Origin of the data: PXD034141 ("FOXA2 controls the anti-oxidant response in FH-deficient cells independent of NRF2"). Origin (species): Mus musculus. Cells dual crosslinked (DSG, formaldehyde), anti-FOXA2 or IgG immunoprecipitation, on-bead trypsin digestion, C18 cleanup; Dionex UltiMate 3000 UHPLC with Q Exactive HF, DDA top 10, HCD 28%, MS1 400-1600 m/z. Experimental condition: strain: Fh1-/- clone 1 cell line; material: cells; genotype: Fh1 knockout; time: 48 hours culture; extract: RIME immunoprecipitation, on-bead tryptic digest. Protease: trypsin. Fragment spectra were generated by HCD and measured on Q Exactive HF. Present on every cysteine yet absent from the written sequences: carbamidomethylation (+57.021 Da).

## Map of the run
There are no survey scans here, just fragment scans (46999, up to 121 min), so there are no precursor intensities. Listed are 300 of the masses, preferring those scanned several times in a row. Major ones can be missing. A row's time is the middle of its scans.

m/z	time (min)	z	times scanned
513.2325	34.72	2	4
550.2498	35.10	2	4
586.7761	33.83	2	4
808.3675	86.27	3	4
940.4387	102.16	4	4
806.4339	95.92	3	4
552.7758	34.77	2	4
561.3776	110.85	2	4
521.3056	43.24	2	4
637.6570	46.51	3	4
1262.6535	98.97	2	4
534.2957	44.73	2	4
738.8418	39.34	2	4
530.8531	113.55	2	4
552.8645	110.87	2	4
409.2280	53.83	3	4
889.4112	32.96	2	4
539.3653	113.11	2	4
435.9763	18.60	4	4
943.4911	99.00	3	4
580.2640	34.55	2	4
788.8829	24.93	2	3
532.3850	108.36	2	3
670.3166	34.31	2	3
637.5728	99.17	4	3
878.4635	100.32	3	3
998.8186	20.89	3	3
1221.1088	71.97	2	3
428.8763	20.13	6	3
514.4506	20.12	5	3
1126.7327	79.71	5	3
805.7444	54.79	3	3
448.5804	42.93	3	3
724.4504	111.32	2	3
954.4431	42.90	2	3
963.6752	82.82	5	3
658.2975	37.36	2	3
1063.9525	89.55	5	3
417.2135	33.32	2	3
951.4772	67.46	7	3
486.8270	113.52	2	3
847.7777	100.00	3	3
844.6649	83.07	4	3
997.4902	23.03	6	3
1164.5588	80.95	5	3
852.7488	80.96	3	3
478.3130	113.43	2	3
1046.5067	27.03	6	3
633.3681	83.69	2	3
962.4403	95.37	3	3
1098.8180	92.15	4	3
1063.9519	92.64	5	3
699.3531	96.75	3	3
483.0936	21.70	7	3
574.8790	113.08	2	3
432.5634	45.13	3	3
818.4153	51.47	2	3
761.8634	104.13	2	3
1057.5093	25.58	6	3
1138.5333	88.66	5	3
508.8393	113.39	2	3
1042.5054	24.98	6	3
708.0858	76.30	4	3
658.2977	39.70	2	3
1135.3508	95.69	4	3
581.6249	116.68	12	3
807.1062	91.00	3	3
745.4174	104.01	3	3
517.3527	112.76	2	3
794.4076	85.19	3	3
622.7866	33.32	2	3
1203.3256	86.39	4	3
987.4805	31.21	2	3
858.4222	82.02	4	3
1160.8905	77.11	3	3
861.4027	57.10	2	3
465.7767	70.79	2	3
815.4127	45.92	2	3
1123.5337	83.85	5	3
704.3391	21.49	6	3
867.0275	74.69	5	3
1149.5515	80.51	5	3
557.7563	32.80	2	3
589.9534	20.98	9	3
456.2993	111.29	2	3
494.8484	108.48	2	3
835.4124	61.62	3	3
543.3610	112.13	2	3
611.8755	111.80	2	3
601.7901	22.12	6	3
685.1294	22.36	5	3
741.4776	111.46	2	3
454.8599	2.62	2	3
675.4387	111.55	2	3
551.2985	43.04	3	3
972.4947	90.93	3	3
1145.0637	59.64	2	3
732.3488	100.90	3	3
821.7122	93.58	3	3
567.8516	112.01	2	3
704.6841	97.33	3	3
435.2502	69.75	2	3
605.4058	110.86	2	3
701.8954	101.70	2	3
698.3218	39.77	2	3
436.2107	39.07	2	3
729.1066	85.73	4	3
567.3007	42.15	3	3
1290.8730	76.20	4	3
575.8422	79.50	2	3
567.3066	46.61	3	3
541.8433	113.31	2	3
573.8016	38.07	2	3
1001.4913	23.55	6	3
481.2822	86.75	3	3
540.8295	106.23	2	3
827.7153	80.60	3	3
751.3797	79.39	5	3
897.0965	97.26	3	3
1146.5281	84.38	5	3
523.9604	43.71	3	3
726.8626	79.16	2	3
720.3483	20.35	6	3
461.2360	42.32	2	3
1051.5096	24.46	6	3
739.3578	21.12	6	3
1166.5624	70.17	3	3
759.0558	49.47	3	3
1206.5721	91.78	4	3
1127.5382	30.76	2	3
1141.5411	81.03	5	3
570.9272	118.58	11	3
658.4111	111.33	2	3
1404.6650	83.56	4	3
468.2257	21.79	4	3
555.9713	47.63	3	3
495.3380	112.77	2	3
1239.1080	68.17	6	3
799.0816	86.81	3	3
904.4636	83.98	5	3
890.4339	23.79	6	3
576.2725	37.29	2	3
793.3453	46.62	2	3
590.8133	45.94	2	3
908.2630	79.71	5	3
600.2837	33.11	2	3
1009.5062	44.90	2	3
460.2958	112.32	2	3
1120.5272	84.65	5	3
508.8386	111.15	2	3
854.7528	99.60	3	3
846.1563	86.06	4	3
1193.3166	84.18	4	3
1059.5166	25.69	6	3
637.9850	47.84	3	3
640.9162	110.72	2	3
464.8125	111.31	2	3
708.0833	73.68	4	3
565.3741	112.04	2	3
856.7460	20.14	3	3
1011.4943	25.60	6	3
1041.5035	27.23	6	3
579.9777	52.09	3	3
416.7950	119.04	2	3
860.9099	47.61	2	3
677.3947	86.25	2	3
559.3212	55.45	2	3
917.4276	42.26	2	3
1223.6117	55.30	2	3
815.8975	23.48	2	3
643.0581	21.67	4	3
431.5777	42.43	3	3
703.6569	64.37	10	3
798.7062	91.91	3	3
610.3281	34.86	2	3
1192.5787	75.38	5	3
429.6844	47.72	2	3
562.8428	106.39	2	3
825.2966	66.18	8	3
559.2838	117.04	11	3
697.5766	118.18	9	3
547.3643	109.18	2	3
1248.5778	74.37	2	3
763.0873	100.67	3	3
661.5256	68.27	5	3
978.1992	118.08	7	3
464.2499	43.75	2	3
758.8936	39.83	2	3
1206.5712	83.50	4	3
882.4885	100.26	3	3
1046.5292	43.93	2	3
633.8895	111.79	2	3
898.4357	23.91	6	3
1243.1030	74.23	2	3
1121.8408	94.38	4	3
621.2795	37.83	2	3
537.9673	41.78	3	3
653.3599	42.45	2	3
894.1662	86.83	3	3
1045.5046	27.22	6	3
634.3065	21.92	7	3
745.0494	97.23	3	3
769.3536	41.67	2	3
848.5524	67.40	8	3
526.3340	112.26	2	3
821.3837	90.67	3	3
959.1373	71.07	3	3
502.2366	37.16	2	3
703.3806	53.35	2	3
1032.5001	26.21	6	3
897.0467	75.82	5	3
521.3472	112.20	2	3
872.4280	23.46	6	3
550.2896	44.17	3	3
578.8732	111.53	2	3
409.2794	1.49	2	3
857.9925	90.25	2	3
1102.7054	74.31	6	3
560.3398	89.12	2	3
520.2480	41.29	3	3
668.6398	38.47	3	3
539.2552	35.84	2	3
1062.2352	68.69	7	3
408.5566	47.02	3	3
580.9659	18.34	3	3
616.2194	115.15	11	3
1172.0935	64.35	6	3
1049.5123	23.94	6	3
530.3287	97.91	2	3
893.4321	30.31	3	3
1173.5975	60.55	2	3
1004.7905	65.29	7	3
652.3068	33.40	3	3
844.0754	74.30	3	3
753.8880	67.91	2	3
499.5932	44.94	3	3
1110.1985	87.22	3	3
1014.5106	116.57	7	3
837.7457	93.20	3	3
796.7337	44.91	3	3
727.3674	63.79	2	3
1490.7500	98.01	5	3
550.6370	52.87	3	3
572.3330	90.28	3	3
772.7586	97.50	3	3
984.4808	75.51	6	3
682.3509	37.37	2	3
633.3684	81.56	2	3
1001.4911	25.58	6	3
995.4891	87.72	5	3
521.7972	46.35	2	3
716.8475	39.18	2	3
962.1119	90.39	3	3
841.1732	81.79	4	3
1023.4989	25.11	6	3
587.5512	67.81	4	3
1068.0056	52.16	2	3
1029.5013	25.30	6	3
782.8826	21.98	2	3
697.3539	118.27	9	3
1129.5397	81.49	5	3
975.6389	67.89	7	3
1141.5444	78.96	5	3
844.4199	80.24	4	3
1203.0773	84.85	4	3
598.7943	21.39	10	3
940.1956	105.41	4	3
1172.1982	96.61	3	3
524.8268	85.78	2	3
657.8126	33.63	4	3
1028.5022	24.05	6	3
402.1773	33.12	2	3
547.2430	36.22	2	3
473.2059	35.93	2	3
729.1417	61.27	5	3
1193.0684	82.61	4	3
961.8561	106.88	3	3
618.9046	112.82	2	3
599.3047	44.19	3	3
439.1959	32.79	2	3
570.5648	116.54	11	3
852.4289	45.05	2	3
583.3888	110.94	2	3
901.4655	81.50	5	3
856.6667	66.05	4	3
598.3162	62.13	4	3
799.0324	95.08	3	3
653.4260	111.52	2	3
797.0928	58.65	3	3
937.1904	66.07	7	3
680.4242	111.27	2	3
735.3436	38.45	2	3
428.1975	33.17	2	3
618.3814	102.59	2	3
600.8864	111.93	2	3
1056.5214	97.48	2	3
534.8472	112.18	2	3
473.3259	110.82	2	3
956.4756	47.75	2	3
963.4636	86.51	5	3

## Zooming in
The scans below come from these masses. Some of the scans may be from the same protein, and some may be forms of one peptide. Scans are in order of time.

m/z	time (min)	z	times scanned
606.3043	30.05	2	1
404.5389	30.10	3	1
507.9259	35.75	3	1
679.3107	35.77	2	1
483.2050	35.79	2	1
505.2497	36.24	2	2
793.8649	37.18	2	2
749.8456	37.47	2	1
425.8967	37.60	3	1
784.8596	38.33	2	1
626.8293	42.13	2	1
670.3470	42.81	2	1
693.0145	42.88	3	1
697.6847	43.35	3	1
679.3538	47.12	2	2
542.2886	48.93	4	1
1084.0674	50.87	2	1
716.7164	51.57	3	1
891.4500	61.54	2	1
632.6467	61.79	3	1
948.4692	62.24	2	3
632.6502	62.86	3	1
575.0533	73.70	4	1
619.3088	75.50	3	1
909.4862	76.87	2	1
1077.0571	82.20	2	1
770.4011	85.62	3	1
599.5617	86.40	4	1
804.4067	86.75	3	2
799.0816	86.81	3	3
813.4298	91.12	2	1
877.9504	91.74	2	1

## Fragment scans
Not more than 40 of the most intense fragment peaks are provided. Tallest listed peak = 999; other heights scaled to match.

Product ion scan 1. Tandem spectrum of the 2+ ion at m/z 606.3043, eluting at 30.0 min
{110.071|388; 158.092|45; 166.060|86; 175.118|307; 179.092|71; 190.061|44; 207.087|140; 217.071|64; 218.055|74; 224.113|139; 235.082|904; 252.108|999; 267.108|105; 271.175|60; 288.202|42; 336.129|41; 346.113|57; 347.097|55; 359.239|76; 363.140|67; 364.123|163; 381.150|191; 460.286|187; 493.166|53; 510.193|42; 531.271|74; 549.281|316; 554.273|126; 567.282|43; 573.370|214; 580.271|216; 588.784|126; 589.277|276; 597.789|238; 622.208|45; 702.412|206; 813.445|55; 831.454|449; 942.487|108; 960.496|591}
Assignments: 175.118 (y1 +R), 288.202 (y2 +L), 359.239 (y3 +A), 460.286 (y4 +T), 573.370 (y5 +I), 702.412 (y6 +E), 831.454 (y7 +E), 960.496 (y8 +E), 549.281 (y9^2+ +H), 252.108 (b2 +NH), 381.150 (b3 +E), 510.193 (b4 +E), 158.092 (y1-17), 271.175 (y2-17), 813.445 (y7-18), 942.487 (y8-18), 235.082 (b2-17), 363.140 (b3-18), 364.123 (b3-17), 493.166 (b4-17), 622.208 (b5-17), 224.113 (a2), 597.789 (precursor-17^2+), 267.108 (int HE), 110.071 (imm. H)
Best candidate: NHEEEITALR, probability 99%

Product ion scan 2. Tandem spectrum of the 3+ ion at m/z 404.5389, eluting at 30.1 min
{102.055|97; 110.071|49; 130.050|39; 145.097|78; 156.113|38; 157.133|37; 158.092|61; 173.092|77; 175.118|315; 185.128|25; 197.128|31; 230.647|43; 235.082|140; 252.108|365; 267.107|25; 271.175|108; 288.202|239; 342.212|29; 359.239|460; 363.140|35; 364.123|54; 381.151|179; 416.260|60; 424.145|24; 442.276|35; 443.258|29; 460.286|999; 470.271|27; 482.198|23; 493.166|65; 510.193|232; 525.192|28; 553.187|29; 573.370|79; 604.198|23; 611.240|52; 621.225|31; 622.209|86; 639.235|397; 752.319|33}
Same neutral mass as scan 1, at another charge and at about the same time. Shared peaks include that scan's b2, b3, b4, y1, y2, y3, y4 and y5.
Assignments: 175.118 (y1 +R), 288.202 (y2 +L), 359.239 (y3 +A), 460.286 (y4 +T), 230.647 (y4^2+), 573.370 (y5 +I), 252.108 (b2 +NH), 381.151 (b3 +E), 510.193 (b4 +E), 639.235 (b5 +E), 752.319 (b6 +I), 158.092 (y1-17), 271.175 (y2-17), 342.212 (y3-17), 442.276 (y4-18), 443.258 (y4-17), 235.082 (b2-17), 363.140 (b3-18), 364.123 (b3-17), 493.166 (b4-17), 621.225 (b5-18), 622.209 (b5-17), 482.198 (a4), 611.240 (a5), 145.097 (int TA-28), 157.133 (int AL-28), 173.092 (int TA), 185.128 (int AL), 267.107 (int HE), 525.192 (int HEEE), 102.055 (imm. E), 110.071 (imm. H)
Best candidate: NHEEEITALR, probability 99%

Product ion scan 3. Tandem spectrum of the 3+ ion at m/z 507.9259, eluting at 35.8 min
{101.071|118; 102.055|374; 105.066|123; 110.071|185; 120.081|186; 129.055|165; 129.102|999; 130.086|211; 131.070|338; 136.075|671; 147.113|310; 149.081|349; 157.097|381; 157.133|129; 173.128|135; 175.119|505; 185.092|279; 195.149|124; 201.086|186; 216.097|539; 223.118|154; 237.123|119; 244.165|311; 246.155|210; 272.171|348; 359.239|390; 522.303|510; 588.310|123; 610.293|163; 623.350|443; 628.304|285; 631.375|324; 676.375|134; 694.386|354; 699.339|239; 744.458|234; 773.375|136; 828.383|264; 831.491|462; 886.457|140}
Assignments: 175.119 (y1 +R), 246.155 (y2 +A), 359.239 (y3 +L), 522.303 (y4 +Y), 623.350 (y5 +T), 694.386 (y6 +A), 628.304 (b4), 699.339 (b5 +A), 828.383 (b6 +E), 676.375 (y6-18), 610.293 (b4-18), 102.055 (imm. E), 136.075 (imm. Y)
Best candidate: NRK(+114.03)DAEATYLAR, probability 90%

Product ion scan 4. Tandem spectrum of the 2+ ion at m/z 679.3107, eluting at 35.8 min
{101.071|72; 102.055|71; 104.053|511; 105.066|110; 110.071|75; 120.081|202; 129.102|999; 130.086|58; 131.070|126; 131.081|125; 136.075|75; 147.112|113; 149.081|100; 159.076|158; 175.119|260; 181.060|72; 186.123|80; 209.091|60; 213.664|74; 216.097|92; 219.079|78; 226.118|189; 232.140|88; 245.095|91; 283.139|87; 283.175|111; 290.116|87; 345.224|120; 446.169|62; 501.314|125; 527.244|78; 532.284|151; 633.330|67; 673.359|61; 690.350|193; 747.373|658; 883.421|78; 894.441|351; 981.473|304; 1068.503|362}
Assignments: 175.119 (y1 +R), 532.284 (y6), 633.330 (y7 +T), 690.350 (y8 +G), 747.373 (y9 +G), 894.441 (y10 +F), 981.473 (y11 +S), 1068.503 (y12 +S), 159.076 (b2 +SA), 290.116 (b3 +M), 446.169 (b5-18), 131.081 (a2), 216.097 (int GGT), 219.079 (int MS), 104.053 (imm. M), 120.081 (imm. F)
Best candidate: SAMSSFGGTGGGSVR, probability 99%

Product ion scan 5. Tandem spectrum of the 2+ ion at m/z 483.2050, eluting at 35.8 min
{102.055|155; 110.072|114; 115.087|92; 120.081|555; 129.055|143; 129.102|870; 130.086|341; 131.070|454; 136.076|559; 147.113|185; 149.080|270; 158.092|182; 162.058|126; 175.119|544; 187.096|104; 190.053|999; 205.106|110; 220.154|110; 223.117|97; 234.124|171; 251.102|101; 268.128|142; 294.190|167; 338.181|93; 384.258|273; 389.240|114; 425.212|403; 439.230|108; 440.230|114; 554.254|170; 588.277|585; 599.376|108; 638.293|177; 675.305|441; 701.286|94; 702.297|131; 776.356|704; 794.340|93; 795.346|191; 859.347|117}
Assignments: 175.119 (y1 +R), 338.181 (y2 +Y), 425.212 (y3 +S), 588.277 (y4 +Y), 675.305 (y5 +S), 776.356 (y6 +T), 190.053 (b1 +(+42.01)-M(+15.99)), 158.092 (y1-17), 162.058 (a1), 251.102 (int SY), 136.076 (imm. Y)
Best candidate: (+42.01)-M(+15.99)TSYSYR, probability 99%

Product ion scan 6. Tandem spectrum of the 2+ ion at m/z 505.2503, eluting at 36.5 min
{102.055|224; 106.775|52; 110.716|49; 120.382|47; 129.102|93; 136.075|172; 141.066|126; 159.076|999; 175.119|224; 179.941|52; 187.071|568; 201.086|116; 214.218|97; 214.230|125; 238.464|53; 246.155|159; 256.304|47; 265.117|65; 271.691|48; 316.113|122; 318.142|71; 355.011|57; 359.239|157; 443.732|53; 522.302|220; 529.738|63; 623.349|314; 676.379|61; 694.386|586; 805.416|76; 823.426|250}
Compared with scan 3, this peptide measures about 512.27 Da lighter. Recurring here: that scan's y1, y2, y3, y4, y5 and y6. Shifted by that mass: scan 3's b5 to 187.071 (b2 here), b6 to 316.113 (b3 here).
Assignments: 175.119 (y1 +R), 246.155 (y2 +A), 359.239 (y3 +L), 522.302 (y4 +Y), 623.349 (y5 +T), 694.386 (y6 +A), 823.426 (y7 +E), 187.071 (b2 +DA), 316.113 (b3 +E), 676.379 (y6-18), 805.416 (y7-18), 159.076 (a2), 201.086 (int AE), 265.117 (int TY), 102.055 (imm. E), 136.075 (imm. Y)
Best candidate: DAEATYLAR, probability 99%

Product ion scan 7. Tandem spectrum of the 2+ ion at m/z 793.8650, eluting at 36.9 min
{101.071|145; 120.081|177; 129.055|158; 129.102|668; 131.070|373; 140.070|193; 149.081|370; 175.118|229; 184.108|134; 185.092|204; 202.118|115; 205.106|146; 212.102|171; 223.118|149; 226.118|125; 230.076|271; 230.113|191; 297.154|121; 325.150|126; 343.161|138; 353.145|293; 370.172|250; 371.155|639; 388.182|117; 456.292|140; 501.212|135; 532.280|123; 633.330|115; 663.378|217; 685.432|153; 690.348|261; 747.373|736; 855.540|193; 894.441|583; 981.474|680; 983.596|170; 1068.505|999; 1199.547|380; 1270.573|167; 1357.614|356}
Against scan 4, this peptide measures about 229.11 Da heavier. Shared peaks include scan 4's y1, y6, y7, y8, y9, y10, y11 and y12. Shifted by that mass: scan 4's b2 to 388.182 (b4 here).
Assignments: 175.118 (y1 +R), 532.280 (y6), 633.330 (y7 +T), 690.348 (y8 +G), 747.373 (y9 +G), 894.441 (y10 +F), 981.474 (y11 +S), 1068.505 (y12 +S), 1199.547 (y13 +M), 1270.573 (y14 +A), 1357.614 (y15 +S), 230.113 (b2 +QT), 388.182 (b4 +SA), 212.102 (b2-18), 370.172 (b4-18), 371.155 (b4-17), 501.212 (b5-18), 101.071 (a1), 202.118 (a2), 120.081 (imm. F)
Best candidate: QTSAMSSFGGTGGGSVR, probability 99%

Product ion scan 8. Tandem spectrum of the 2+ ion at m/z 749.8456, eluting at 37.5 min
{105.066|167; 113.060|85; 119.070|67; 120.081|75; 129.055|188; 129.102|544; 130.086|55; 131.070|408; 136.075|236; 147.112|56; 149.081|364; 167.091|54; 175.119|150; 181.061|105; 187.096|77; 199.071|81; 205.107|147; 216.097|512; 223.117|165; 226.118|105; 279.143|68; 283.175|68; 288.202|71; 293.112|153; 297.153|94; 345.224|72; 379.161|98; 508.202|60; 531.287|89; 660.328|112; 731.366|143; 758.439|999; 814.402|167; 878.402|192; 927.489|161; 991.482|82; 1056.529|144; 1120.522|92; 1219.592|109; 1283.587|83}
Assignments: 175.119 (y1 +R), 531.287 (y3 +K(+114.03)N), 660.328 (y4 +E), 731.366 (y5 +A), 878.402 (y6 +M(+15.99)), 991.482 (y7 +I), 1120.522 (y8 +E), 1283.587 (y9 +Y), 216.097 (b2 +SQ), 379.161 (b3 +Y), 508.202 (b4 +E), 814.402 (y6-64), 927.489 (y7-64), 1056.529 (y8-64), 1219.592 (y9-64), 199.071 (b2-17), 136.075 (imm. Y)
Best candidate: SQYEIM(+15.99)AEK(+114.03)NR, probability 90%

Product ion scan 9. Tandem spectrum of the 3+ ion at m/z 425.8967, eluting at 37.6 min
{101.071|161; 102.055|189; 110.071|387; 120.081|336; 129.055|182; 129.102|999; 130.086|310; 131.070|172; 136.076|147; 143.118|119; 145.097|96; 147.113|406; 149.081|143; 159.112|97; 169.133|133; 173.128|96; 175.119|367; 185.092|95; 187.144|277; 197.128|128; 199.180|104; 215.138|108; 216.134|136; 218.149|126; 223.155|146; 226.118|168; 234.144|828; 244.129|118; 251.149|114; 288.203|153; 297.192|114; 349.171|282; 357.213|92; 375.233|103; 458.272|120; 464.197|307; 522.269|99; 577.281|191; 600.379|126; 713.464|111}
Assignments: 147.113 (y1 +K), 234.144 (y2 +S), 349.171 (y3 +N(+0.98)), 464.197 (y4 +D), 577.281 (y5 +I), 244.129 (b2 +DK), 357.213 (b3 +I), 129.102 (y1-18), 130.086 (y1-17), 226.118 (b2-18), 216.134 (a2)
Best candidate: DKILGATIDN(+0.98)SK, probability 99%

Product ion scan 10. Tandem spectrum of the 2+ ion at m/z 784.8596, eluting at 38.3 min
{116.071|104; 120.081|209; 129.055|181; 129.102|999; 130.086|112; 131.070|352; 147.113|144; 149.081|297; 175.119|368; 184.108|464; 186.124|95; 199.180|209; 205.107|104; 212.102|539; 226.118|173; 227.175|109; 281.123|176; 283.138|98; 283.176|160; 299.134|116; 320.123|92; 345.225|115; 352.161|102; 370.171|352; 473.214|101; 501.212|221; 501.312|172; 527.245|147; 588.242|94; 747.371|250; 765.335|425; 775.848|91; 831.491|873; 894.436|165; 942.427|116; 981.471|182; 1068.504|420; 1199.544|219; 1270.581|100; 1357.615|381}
Against scan 7, this peptide measures about 18.01 Da lighter. The peaks in common include scan 7's y1, y9, y10, y11, y12, y13, y14 and y15. Shifted by that mass: that scan's b2 to 212.102, b4 to 370.171.
Assignments: 175.119 (y1 +R), 747.371 (y9), 894.436 (y10 +F), 981.471 (y11 +S), 1068.504 (y12 +S), 1199.544 (y13 +M), 1270.581 (y14 +A), 1357.615 (y15 +S), 212.102 (b2 +QT(-18.01)), 299.134 (b3 +S), 370.171 (b4 +A), 501.212 (b5 +M), 588.242 (b6 +S), 281.123 (b3-18), 352.161 (b4-18), 184.108 (a2), 473.214 (a5), 775.848 (precursor-18^2+), 120.081 (imm. F)
Best candidate: QT(-18.01)SAMSSFGGTGGGSVR, probability 80%

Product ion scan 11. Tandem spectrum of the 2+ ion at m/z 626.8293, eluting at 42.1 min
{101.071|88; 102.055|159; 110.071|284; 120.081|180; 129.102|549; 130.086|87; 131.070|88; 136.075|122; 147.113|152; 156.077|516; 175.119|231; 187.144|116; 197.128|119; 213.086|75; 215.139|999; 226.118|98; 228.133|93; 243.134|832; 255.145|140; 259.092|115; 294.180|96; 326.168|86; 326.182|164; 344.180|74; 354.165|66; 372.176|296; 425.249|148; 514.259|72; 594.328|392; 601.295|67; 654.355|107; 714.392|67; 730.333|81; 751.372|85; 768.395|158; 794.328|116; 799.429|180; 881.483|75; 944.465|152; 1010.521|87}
Assignments: 156.077 (y1 +H), 255.145 (y2 +V), 326.182 (y3 +A), 425.249 (y4 +V), 654.355 (y6 +TQ), 768.395 (y7 +N), 881.483 (y8 +L), 1010.521 (y9 +E), 243.134 (b2 +IE), 372.176 (b3 +E), 751.372 (y7-17), 354.165 (b3-18), 215.139 (a2), 344.180 (a3), 228.133 (int LN), 259.092 (int EE), 101.071 (imm. Q), 102.055 (imm. E), 110.071 (imm. H)
Best candidate: IEELNTQVAVH, probability 99%

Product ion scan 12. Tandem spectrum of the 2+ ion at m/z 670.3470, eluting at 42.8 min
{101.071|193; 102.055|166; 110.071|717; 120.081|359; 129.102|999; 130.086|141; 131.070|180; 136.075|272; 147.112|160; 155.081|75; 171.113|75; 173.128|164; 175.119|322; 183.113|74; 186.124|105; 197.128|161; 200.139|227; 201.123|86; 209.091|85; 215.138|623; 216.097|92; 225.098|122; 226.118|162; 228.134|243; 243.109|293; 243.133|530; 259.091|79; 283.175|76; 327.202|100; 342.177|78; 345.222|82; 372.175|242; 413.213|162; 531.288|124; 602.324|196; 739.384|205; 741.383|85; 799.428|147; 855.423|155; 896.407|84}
Compared with scan 11, this peptide measures about 87.04 Da heavier. Recurring here: scan 11's b2 and b3. Shifted by that mass: scan 11's y1 to 243.109 (y2 here), y2 to 342.177 (y3 here), y3 to 413.213 (y4 here), y6 to 741.383 (y7 here), y7 to 855.423 (y8 here).
Assignments: 243.109 (y2 +HS), 342.177 (y3 +V), 413.213 (y4 +A), 741.383 (y7 +TQV), 855.423 (y8 +N), 243.133 (b2 +IE), 372.175 (b3 +E), 225.098 (y2-18), 215.138 (a2), 101.071 (imm. Q), 102.055 (imm. E), 110.071 (imm. H)
Best candidate: IEELNTQVAVHS, probability 99%

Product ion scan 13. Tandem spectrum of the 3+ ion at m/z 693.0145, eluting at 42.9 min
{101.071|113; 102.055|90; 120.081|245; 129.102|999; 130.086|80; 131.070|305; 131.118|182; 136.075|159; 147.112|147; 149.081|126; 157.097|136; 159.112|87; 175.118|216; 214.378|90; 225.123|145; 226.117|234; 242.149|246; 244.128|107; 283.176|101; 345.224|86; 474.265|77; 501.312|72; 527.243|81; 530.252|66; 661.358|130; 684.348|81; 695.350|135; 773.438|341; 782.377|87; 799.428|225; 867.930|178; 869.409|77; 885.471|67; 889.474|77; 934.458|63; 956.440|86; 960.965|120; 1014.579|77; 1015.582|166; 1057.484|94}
Assignments: 175.118 (y1 +R), 695.350 (y7), 782.377 (y8 +S), 869.409 (y9 +S), 956.440 (y10 +S), 1057.484 (y11 +T), 960.965 (y19^2+), 157.097 (b2 +GV), 244.128 (b3 +S), 226.117 (b3-18), 129.102 (a2), 120.081 (imm. F), 136.075 (imm. Y)
Best candidate: GVSVSSTRFVTSSSGSYGGVR, probability 90%

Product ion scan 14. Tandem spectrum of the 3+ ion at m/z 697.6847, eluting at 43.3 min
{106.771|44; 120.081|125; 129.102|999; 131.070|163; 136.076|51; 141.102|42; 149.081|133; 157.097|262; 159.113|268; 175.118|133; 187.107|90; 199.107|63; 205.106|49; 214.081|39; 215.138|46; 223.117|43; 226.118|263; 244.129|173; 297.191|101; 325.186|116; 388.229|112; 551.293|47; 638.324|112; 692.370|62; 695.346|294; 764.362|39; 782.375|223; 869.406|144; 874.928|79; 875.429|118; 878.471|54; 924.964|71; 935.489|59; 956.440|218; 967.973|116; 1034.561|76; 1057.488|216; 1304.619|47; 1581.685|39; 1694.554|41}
Relative to scan 13, the neutral mass is about 14.01 Da heavier. The peaks in common include scan 13's b2, b3, y1, y7, y8, y9, y10 and y11. Moved by the same mass, divided by the ion's charge: that scan's y19^2+ to 967.973.
Assignments: 175.118 (y1 +R), 388.229 (y4 +GGV), 551.293 (y5 +Y), 638.324 (y6 +S), 695.346 (y7 +G), 782.375 (y8 +S), 869.406 (y9 +S), 956.440 (y10 +S), 1057.488 (y11 +T), 874.928 (y17^2+), 967.973 (y19^2+ +SV), 157.097 (b2 +GV), 244.129 (b3 +S), 935.489 (b9), 1034.561 (b10 +V), 764.362 (y8-18), 226.118 (b3-18), 325.186 (b4-18), 129.102 (a2), 159.113 (int VS-28), 187.107 (int VS), 120.081 (imm. F), 136.076 (imm. Y), 875.429 (y17^2+ iso1)
Best candidate: GVSVSSTR(+14.02)FVTSSSGSYGGVR, probability 85%

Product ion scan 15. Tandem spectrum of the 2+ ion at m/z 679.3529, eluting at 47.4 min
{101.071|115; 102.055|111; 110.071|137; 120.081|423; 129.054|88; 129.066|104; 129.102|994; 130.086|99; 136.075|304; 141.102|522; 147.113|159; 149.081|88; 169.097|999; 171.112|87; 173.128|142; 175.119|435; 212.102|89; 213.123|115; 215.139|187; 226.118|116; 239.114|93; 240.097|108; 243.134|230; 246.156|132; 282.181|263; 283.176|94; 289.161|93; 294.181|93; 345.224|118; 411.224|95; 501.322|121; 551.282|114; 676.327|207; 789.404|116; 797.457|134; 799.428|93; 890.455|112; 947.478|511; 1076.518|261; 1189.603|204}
Assignments: 175.119 (y1 +R), 246.156 (y2 +A), 676.327 (y6), 789.404 (y7 +L), 890.455 (y8 +T), 947.478 (y9 +G), 1076.518 (y10 +E), 1189.603 (y11 +L), 169.097 (b2 +(+26.02)-AA), 282.181 (b3 +L), 411.224 (b4 +E), 551.282 (b6-18), 141.102 (a2), 215.139 (int TL), 243.134 (int LE), 102.055 (imm. E)
Best candidate: (+26.02)-AALEGTLAETEAR, probability 80%

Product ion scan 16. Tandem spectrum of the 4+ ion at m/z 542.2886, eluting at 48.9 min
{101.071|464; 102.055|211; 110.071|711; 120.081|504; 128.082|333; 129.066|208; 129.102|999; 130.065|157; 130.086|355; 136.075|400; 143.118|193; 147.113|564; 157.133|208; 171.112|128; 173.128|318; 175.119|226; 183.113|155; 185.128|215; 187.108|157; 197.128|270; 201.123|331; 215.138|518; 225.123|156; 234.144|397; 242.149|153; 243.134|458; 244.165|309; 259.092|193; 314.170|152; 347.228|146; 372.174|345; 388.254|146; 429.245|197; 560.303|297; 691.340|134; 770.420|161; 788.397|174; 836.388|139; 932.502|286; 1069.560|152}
Against scan 12, the neutral mass is about 826.45 Da heavier. Recurring here: scan 12's b2 and b3. Moved by the same mass: that scan's y2 to 1069.560 (y9 here).
Assignments: 147.113 (y1 +K), 234.144 (y2 +S), 347.228 (y3 +I), 932.502 (y8), 1069.560 (y9 +H), 243.134 (b2 +IE), 372.174 (b3 +E), 129.102 (y1-18), 130.086 (y1-17), 225.123 (b2-18), 215.138 (a2), 101.071 (imm. Q), 102.055 (imm. E), 110.071 (imm. H)
Best candidate: IEELNTQVAVHSEQIQISK, probability 90%

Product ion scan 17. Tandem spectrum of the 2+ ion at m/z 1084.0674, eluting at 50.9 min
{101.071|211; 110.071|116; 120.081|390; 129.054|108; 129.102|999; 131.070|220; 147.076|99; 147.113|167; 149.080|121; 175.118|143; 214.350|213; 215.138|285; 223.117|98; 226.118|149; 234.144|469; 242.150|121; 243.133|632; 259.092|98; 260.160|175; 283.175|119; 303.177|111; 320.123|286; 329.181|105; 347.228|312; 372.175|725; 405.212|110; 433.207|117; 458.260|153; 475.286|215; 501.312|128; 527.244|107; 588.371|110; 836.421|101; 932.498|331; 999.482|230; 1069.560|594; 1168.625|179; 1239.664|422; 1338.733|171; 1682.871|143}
Against scan 16, this peptide measures about 0.99 Da heavier. Recurring here: scan 16's b2, b3, y1, y2, y3, y8 and y9.
Assignments: 147.113 (y1 +K), 234.144 (y2 +S), 347.228 (y3 +I), 475.286 (y4 +Q), 588.371 (y5 +I), 932.498 (y8 +SEQ), 1069.560 (y9 +H), 1168.625 (y10 +V), 1239.664 (y11 +A), 1338.733 (y12 +V), 1682.871 (y15 +N(+0.98)TQ), 243.133 (b2 +IE), 372.175 (b3 +E), 129.102 (y1-18), 458.260 (y4-17), 215.138 (a2), 242.150 (int QI), 259.092 (int EE), 329.181 (int TQV), 101.071 (imm. Q), 110.071 (imm. H)
Best candidate: IEELN(+0.98)TQVAVHSEQIQISK, probability 80%; IEELNTQ(+0.98)VAVHSEQIQISK, probability 15%
These differ only in where the modification sits.

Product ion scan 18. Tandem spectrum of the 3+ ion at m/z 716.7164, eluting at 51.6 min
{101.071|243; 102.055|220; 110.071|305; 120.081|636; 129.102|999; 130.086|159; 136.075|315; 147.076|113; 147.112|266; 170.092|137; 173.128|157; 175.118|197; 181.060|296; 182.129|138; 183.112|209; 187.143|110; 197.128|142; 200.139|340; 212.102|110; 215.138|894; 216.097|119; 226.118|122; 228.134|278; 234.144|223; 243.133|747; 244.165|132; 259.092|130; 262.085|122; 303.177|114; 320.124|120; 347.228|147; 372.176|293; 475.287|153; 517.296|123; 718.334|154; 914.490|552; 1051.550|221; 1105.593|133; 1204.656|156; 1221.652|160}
Against scan 16, the neutral mass is about 18.00 Da lighter. The peaks in common include that scan's b2, b3, y1, y2 and y3. Moved by the same mass: that scan's y8 to 914.490, y9 to 1051.550.
Assignments: 147.112 (y1 +K), 234.144 (y2 +S), 347.228 (y3 +I), 475.287 (y4 +Q), 914.490 (y8), 1051.550 (y9 +H), 1221.652 (y11 +AV), 243.133 (b2 +IE), 372.176 (b3 +E), 129.102 (y1-18), 130.086 (y1-17), 215.138 (a2), 200.139 (int LN-28), 216.097 (int NT), 228.134 (int LN), 259.092 (int EE), 101.071 (imm. Q), 102.055 (imm. E), 110.071 (imm. H)
Best candidate: IEELNTQVAVHS(-18.01)EQIQISK, probability 55%; IEELNTQVAVHSE(-18.01)QIQISK, probability 30%
These differ only in where the modification sits.

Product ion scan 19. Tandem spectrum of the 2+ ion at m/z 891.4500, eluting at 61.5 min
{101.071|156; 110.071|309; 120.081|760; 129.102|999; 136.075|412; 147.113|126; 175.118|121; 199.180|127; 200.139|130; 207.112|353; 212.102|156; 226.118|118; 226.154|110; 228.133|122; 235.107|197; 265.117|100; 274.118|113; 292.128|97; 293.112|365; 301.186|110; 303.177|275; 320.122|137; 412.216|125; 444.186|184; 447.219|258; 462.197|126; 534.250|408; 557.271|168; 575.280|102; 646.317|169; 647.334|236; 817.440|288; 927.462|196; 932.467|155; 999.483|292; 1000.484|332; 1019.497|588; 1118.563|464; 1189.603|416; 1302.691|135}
Assignments: 147.113 (y1 +K), 447.219 (y4 +GNE), 534.250 (y5 +S), 647.334 (y6 +L), 817.440 (y8 +GL), 932.467 (y9 +D), 1019.497 (y10 +S), 1118.563 (y11 +V), 1189.603 (y12 +A), 1302.691 (y13 +L), 235.107 (b2 +SF), 129.102 (y1-18), 462.197 (b5-18), 575.280 (b6-18), 646.317 (b7-18), 207.112 (a2), 274.118 (int FSG-18), 292.128 (int FSG), 120.081 (imm. F)
Best candidate: SFSGTLAVSDGLLSGNEK, probability 95%

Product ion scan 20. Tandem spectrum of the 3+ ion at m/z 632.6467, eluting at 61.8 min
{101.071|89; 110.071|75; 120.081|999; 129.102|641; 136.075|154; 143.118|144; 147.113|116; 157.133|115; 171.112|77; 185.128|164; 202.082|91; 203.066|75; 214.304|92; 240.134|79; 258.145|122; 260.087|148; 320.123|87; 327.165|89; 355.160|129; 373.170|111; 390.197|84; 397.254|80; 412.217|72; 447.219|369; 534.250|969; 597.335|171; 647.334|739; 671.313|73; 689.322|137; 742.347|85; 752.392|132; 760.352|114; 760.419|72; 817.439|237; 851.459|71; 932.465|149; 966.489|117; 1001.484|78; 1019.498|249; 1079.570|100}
Relative to scan 19, the neutral mass is about 114.03 Da heavier. Shared peaks include scan 19's y1, y4, y5, y6, y8, y9 and y10.
Assignments: 147.113 (y1 +K), 390.197 (y3 +NE), 447.219 (y4 +G), 534.250 (y5 +S), 647.334 (y6 +L), 760.419 (y7 +L), 817.439 (y8 +G), 932.465 (y9 +D), 1019.498 (y10 +S), 202.082 (b3 +GGS), 129.102 (y1-18), 258.145 (y2-18), 373.170 (y3-17), 1001.484 (y10-18), 689.322 (b8-18), 143.118 (int AV-28), 171.112 (int AV), 203.066 (int SD), 260.087 (int SDG), 120.081 (imm. F)
Best candidate: GGSFSGTLAVSDGLLSGNEK, probability 99%
Probably co-isolated: LALDVEIATYR, charge 2, m/z 632.35; its peaks: 185.128 (b2), 752.392 (y6), 851.459 (y7), 966.489 (y8), 1079.570 (y9)

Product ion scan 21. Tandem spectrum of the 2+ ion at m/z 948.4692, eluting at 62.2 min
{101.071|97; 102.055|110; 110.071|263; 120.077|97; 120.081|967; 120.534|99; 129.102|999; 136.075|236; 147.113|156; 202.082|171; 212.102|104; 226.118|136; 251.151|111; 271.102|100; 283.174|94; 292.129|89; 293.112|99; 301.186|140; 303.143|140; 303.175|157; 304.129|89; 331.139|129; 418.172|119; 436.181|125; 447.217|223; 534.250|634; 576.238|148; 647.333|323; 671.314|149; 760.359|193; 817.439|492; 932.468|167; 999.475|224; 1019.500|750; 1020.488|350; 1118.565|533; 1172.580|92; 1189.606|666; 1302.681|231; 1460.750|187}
The same neutral mass as scan 20, at another charge and at about the same time. Recurring here: scan 20's b3, y1, y4, y5, y6, y8, y9 and y10.
Assignments: 147.113 (y1 +K), 447.217 (y4 +GNE), 534.250 (y5 +S), 647.333 (y6 +L), 817.439 (y8 +GL), 932.468 (y9 +D), 1019.500 (y10 +S), 1118.565 (y11 +V), 1189.606 (y12 +A), 1302.681 (y13 +L), 1460.750 (y15 +GT), 202.082 (b3 +GGS), 436.181 (b5 +FS), 129.102 (y1-18), 1172.580 (y12-17), 331.139 (b4-18), 418.172 (b5-18), 576.238 (b7-18), 760.359 (b9-18), 292.129 (int GSF), 102.055 (imm. E), 120.081 (imm. F)
Best candidate: GGSFSGTLAVSDGLLSGNEK, probability 99%

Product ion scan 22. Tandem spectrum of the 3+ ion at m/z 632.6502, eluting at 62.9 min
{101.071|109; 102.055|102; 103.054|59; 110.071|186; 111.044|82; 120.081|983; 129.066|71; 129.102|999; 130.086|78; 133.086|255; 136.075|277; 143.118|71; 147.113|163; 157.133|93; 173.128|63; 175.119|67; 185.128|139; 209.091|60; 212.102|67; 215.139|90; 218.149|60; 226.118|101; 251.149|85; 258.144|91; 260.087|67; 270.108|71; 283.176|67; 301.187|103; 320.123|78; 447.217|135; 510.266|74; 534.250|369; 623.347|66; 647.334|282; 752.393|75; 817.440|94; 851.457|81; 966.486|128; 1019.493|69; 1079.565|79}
Same neutral mass as scan 21, in a different charge state. Recurring here: scan 21's y1, y4, y5, y6, y8 and y10.
Assignments: 147.113 (y1 +K), 447.217 (y4 +GNE), 534.250 (y5 +S), 647.334 (y6 +L), 817.440 (y8 +GL), 1019.493 (y10 +SD), 129.102 (y1-18), 130.086 (y1-17), 258.144 (y2-18), 260.087 (int SDG), 102.055 (imm. E), 120.081 (imm. F)
Best candidate: GGSFSGTLAVSDGLLSGNEK, probability 90%

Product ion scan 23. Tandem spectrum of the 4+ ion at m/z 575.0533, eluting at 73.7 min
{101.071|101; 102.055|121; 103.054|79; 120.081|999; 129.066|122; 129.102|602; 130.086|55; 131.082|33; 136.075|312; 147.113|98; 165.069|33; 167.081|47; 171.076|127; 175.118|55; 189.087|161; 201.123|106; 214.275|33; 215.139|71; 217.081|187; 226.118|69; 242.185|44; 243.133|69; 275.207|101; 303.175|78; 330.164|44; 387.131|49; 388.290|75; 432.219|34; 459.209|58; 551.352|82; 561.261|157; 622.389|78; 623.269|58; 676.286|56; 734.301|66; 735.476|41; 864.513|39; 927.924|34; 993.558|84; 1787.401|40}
Assignments: 147.113 (y1 +K), 275.207 (y2 +K), 388.290 (y3 +L), 551.352 (y4 +Y), 622.389 (y5 +A), 735.476 (y6 +L), 864.513 (y7 +E), 993.558 (y8 +E), 217.081 (b2 +TD), 330.164 (b3 +L), 459.209 (b4 +E), 734.301 (b6 +M(+15.99)Q), 129.102 (y1-18), 130.086 (y1-17), 189.087 (a2), 101.071 (imm. Q), 102.055 (imm. E), 136.075 (imm. Y)
Best candidate: TDLEM(+15.99)QIESLKEELAYLKK, probability 99%

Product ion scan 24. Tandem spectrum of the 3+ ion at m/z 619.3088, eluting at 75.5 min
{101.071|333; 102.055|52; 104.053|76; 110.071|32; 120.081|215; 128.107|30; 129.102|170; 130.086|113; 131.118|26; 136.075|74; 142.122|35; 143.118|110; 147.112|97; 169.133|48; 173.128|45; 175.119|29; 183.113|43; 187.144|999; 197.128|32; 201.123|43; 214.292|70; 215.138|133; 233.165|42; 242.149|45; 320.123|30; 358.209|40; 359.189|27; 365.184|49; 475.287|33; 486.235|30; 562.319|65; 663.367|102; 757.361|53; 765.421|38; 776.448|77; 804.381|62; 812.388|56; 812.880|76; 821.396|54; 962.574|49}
Assignments: 147.112 (y1 +K), 365.184 (y3 +SM), 757.361 (y13^2+), 821.396 (y14^2+ +Q), 215.138 (b2 +TL), 129.102 (y1-18), 130.086 (y1-17), 804.381 (y7-17), 812.388 (y14-18^2+), 812.880 (y14-17^2+), 197.128 (b2-18), 187.144 (a2), 173.128 (int LS-28), 183.113 (int LS-18), 201.123 (int LS), 242.149 (int LQ), 101.071 (imm. Q), 102.055 (imm. E), 104.053 (imm. M)
Best candidate: TLQGLEIELQSQLSMK + a calcium ion in place of two protons (+37.947 Da) (site open), probability 30%; TIQGLEIELQSQLSMK + a calcium ion in place of two protons (+37.947 Da) (site open), probability 10%
The I/L forms fit the peaks equally well.

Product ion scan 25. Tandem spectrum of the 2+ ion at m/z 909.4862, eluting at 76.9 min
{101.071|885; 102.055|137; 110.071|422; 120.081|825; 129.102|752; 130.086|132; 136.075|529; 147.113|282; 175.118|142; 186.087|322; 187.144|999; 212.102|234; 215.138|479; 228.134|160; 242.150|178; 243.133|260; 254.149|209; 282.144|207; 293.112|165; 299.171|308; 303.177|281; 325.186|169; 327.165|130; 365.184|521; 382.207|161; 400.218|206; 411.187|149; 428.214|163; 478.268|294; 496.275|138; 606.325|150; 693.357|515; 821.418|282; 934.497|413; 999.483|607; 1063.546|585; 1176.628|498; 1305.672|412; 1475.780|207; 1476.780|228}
Assignments: 147.113 (y1 +K), 365.184 (y3 +SM), 478.268 (y4 +L), 606.325 (y5 +Q), 693.357 (y6 +S), 821.418 (y7 +Q), 934.497 (y8 +L), 1063.546 (y9 +E), 1176.628 (y10 +I), 1305.672 (y11 +E), 1475.780 (y13 +GL), 215.138 (b2 +TL), 400.218 (b4 +QG), 129.102 (y1-18), 130.086 (y1-17), 325.186 (b3-18), 382.207 (b4-18), 496.275 (b5-17), 187.144 (a2), 186.087 (int QG), 242.150 (int LQ), 243.133 (int LE), 299.171 (int LQG), 428.214 (int QGLE), 101.071 (imm. Q), 102.055 (imm. E), 1476.780 (y13 iso1)
Best candidate: TLQGLEIELQSQLSMK, probability 50%; TIQGLEIELQSQLSMK, probability 50%
The I/L forms fit the peaks equally well.

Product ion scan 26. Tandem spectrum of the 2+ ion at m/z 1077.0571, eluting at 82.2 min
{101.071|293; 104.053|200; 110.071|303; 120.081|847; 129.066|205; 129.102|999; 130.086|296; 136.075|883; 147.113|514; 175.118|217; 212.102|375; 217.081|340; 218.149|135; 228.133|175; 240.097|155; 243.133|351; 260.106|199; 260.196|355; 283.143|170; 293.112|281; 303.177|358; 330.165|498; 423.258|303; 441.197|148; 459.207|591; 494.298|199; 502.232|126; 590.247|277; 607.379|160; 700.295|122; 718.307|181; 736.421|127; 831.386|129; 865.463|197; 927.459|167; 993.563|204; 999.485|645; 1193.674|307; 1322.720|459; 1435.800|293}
Against scan 23, this peptide measures about 144.08 Da lighter. Recurring here: that scan's b2, b3, b4 and y1.
Assignments: 147.113 (y1 +K), 260.196 (y2 +L), 423.258 (y3 +Y), 494.298 (y4 +A), 607.379 (y5 +L), 736.421 (y6 +E), 865.463 (y7 +E), 993.563 (y8 +K), 1193.674 (y10 +SL), 1322.720 (y11 +E), 1435.800 (y12 +I), 217.081 (b2 +TD), 330.165 (b3 +L), 459.207 (b4 +E), 590.247 (b5 +M), 718.307 (b6 +Q), 831.386 (b7 +I), 129.102 (y1-18), 130.086 (y1-17), 441.197 (b4-18), 700.295 (b6-18), 243.133 (int LE), 260.106 (int MQ), 502.232 (int LEMQ), 101.071 (imm. Q), 104.053 (imm. M), 136.075 (imm. Y)
Best candidate: TDLEMQIESLKEELAYLK, probability 99%

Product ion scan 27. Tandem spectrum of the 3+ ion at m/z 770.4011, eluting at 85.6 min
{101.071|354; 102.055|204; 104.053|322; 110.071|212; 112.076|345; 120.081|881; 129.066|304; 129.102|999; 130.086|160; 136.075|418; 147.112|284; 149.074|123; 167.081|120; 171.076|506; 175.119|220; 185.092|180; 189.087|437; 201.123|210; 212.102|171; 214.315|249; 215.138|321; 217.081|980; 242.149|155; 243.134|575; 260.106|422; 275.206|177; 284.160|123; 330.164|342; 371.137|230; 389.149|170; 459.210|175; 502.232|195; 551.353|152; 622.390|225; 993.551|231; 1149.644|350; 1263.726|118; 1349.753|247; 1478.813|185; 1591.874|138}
Relative to scan 23, the neutral mass is about 12.00 Da heavier. The peaks in common include scan 23's b2, b3, b4, y1, y2, y4, y5 and y8.
Assignments: 147.112 (y1 +K), 275.206 (y2 +K), 551.353 (y4 +YL), 622.390 (y5 +A), 993.551 (y8 +EEL), 1149.644 (y9 +K(+27.99)), 1349.753 (y11 +SL), 1478.813 (y12 +E), 1591.874 (y13 +I), 217.081 (b2 +TD), 330.164 (b3 +L), 459.210 (b4 +E), 129.102 (y1-18), 130.086 (y1-17), 189.087 (a2), 371.137 (int EMQ-18), 389.149 (int EMQ), 502.232 (int LEMQ), 101.071 (imm. Q), 102.055 (imm. E), 104.053 (imm. M), 136.075 (imm. Y)
Best candidate: TDLEMQIESLK(+27.99)EELAYLKK, probability 85%

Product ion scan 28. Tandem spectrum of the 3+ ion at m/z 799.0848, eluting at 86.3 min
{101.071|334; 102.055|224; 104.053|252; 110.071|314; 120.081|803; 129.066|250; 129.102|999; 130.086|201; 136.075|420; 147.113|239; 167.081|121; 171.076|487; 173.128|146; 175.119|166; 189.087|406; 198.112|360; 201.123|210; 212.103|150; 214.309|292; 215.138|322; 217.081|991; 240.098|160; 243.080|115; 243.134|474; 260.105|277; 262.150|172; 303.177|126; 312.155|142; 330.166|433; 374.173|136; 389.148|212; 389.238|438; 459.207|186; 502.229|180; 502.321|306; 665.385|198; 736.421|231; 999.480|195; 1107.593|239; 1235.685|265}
Compared with scan 27, this peptide measures about 86.05 Da heavier. Recurring here: that scan's b2, b3, b4 and y1. Shifted by that mass: scan 27's y9 to 1235.685.
Assignments: 147.113 (y1 +K), 389.238 (y2 +K(+114.03)), 502.321 (y3 +L), 665.385 (y4 +Y), 736.421 (y5 +A), 1107.593 (y8 +EEL), 1235.685 (y9 +K), 217.081 (b2 +TD), 330.166 (b3 +L), 459.207 (b4 +E), 129.102 (y1-18), 130.086 (y1-17), 312.155 (b3-18), 189.087 (a2), 173.128 (int SL-28), 201.123 (int SL), 215.138 (int LE-28), 243.134 (int LE), 260.105 (int MQ), 374.173 (int LEM), 389.148 (int EMQ), 502.229 (int LEMQ), 101.071 (imm. Q), 102.055 (imm. E), 104.053 (imm. M), 136.075 (imm. Y)
Best candidate: TDLEMQIESLKEELAYLK(+114.03)K, probability 90%

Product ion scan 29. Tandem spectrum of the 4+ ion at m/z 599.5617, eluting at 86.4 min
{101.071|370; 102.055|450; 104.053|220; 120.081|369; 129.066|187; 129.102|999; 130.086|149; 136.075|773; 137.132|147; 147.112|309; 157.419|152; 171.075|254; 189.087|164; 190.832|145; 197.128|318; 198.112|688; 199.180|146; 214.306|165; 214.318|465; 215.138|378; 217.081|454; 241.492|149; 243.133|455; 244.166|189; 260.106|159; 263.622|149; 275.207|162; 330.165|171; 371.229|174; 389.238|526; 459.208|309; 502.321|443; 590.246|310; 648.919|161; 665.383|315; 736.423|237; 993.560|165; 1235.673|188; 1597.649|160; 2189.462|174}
The same neutral mass as scan 28, in a different charge state and at about the same time. Recurring here: scan 28's b3, b4, y1, y2, y3, y4, y5 and y9.
Assignments: 147.112 (y1 +K), 389.238 (y2 +K(+114.03)), 502.321 (y3 +L), 665.383 (y4 +Y), 736.423 (y5 +A), 1235.673 (y9), 217.081 (b2 +TD), 330.165 (b3 +L), 459.208 (b4 +E), 590.246 (b5 +M), 129.102 (y1-18), 130.086 (y1-17), 371.229 (y2-18), 189.087 (a2), 101.071 (imm. Q), 102.055 (imm. E), 104.053 (imm. M), 136.075 (imm. Y)
Best candidate: TDLEMQIESLKEELAYLK(+114.03)K, probability 90%

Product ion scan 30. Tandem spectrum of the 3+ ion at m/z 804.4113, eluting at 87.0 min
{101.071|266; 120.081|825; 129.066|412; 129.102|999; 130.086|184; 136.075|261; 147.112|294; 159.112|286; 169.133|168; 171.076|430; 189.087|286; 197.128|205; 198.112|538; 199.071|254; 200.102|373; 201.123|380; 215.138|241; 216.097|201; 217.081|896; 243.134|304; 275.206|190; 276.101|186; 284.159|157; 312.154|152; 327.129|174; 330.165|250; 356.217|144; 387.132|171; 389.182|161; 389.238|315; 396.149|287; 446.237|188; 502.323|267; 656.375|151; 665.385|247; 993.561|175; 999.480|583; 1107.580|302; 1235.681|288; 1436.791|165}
Assignments: 147.112 (y1 +K), 389.238 (y2 +K(+114.03)), 502.323 (y3 +L), 665.385 (y4 +Y), 1107.580 (y8), 1235.681 (y9 +K), 217.081 (b2 +TD), 330.165 (b3 +L), 129.102 (y1-18), 130.086 (y1-17), 199.071 (b2-18), 312.154 (b3-18), 189.087 (a2), 389.182 (int M(+15.99)QI), 101.071 (imm. Q), 136.075 (imm. Y)
Best candidate: TDLEM(+15.99)QIESLKEELAYLK(+114.03)K, probability 40%

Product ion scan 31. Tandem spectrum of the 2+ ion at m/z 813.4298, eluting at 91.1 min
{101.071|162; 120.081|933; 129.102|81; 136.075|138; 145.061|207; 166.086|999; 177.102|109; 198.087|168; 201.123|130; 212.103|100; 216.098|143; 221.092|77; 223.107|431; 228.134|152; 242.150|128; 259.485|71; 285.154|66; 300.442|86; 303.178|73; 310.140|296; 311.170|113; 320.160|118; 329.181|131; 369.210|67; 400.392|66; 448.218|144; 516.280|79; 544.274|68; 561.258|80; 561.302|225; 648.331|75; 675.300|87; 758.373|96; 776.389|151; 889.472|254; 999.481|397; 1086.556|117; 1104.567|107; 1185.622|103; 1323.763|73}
Assignments: 166.086 (y1 +F), 223.107 (y2 +G), 310.140 (y3 +S), 221.092 (b2 +YG), 320.160 (b3 +V), 448.218 (b4 +Q), 561.302 (b5 +L), 648.331 (b6 +S), 776.389 (b7 +Q), 889.472 (b8 +I), 1104.567 (b10 +QS), 544.274 (b5-17), 1086.556 (b10-18), 1185.622 (b11-18), 145.061 (int SG), 198.087 (int SQ-18), 201.123 (int LS), 216.098 (int SQ), 228.134 (int VQ), 242.150 (int QL), 285.154 (int GVQ), 311.170 (int QLS-18), 329.181 (int QLS), 101.071 (imm. Q), 120.081 (imm. F), 136.075 (imm. Y)
Best candidate: YGVQLSQIQSVISGF, probability 99%

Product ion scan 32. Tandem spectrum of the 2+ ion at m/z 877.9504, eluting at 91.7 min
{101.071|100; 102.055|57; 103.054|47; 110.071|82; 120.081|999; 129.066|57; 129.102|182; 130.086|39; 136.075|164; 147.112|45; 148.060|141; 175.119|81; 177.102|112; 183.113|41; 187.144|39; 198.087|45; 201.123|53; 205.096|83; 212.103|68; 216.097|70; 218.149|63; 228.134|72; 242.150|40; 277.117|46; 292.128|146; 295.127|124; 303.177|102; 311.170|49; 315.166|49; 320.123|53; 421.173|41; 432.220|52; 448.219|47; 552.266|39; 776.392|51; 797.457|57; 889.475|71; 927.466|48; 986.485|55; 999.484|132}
Relative to scan 31, this peptide measures about 129.04 Da heavier. Shared peaks include scan 31's b4, b7 and b8. Moved by the same mass: that scan's y1 to 295.127 (y2 here).
Assignments: 148.060 (y1 +E), 295.127 (y2 +F), 552.266 (y5 +ISG), 448.219 (b4), 776.392 (b7 +LSQ), 889.475 (b8 +I), 277.117 (y2-18), 421.173 (y4-18), 177.102 (int GF-28), 183.113 (int LS-18), 198.087 (int SQ-18), 201.123 (int LS), 205.096 (int GF), 216.097 (int SQ), 228.134 (int VQ), 242.150 (int QL), 292.128 (int SGF), 315.166 (int QSV), 101.071 (imm. Q), 102.055 (imm. E), 120.081 (imm. F), 136.075 (imm. Y)
Best candidate: YGVQLSQIQSVISGFE, probability 90%

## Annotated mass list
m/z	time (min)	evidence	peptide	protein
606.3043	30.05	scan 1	NHEEEITALR	Krt19 (or a close relative)
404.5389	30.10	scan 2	NHEEEITALR	Krt19 (or a close relative)
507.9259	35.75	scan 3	NRK(+114.03)DAEATYLAR	Krt19 (or a close relative)
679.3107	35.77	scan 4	SAMSSFGGTGGGSVR	Krt19 (or a close relative)
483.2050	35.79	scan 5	(+42.01)-M(+15.99)TSYSYR	Krt19 (or a close relative)
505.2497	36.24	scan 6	DAEATYLAR	Krt19 (or a close relative)
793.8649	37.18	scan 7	QTSAMSSFGGTGGGSVR	Krt19 (or a close relative)
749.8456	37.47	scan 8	SQYEIM(+15.99)AEK(+114.03)NR	Krt19 (or a close relative)
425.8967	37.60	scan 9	DKILGATIDN(+0.98)SK	Krt19 (or a close relative)
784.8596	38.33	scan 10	QT(-18.01)SAMSSFGGTGGGSVR (uncertain)	Krt19 (or a close relative), if the peptide is right
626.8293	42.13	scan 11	IEELNTQVAVH	Krt19 (or a close relative)
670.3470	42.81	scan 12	IEELNTQVAVHS	Krt19 (or a close relative)
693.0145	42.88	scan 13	GVSVSSTRFVTSSSGSYGGVR	Krt19 (or a close relative)
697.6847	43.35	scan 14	GVSVSSTR(+14.02)FVTSSSGSYGGVR	Krt19 (or a close relative)
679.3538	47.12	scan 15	(+26.02)-AALEGTLAETEAR (uncertain)	Krt19 (or a close relative), if the peptide is right
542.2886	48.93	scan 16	IEELNTQVAVHSEQIQISK	Krt19 (or a close relative)
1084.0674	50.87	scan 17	IEELN(+0.98)TQVAVHSEQIQISK (site uncertain)	Krt19 (or a close relative)
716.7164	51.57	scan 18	IEELNTQVAVHS(-18.01)EQIQISK (site uncertain)	Krt19 (or a close relative)
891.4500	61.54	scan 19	SFSGTLAVSDGLLSGNEK	Krt19 (or a close relative)
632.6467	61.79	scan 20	GGSFSGTLAVSDGLLSGNEK	Krt19 (or a close relative)
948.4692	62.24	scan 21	GGSFSGTLAVSDGLLSGNEK	Krt19 (or a close relative)
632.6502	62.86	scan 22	GGSFSGTLAVSDGLLSGNEK	Krt19 (or a close relative)
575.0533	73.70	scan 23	TDLEM(+15.99)QIESLKEELAYLKK	Krt19 (or a close relative)
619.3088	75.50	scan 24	TLQGLEIELQSQLSMK + a calcium ion in place of two protons (+37.947 Da) (site open) (only a guess)	Krt19 (or a close relative), if the peptide is right
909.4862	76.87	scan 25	TLQGLEIELQSQLSMK (I or L uncertain)	Krt19 (or a close relative)
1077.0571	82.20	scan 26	TDLEMQIESLKEELAYLK	Krt19 (or a close relative)
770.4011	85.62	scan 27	TDLEMQIESLK(+27.99)EELAYLKK	Krt19 (or a close relative)
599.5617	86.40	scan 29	TDLEMQIESLKEELAYLK(+114.03)K	Krt19 (or a close relative)
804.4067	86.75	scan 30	TDLEM(+15.99)QIESLKEELAYLK(+114.03)K (only a guess)	Krt19 (or a close relative), if the peptide is right
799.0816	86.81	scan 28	TDLEMQIESLKEELAYLK(+114.03)K	Krt19 (or a close relative)
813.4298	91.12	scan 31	YGVQLSQIQSVISGF	Krt19 (or a close relative)
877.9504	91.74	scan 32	YGVQLSQIQSVISGFE	Krt19 (or a close relative)

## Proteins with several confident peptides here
- Scans 1, 2, 3, 4, 5, 6, 7, 8, 9, 11, 12, 13, 14, 16, 17, 18, 19, 20, 21, 22, 23, 25, 26, 27, 28, 29, 31 and 32: 19 peptides of Keratin, type I cytoskeletal 19 (Krt19, P19001). These scans cover residues 1-24, 44-84, 142-153, 201-229, 257-296, 305-320 and 334-349 of its 403 residues. 1 of the peptides could also come from a close relative. Scans 10, 15, 24 and 30 may belong here too.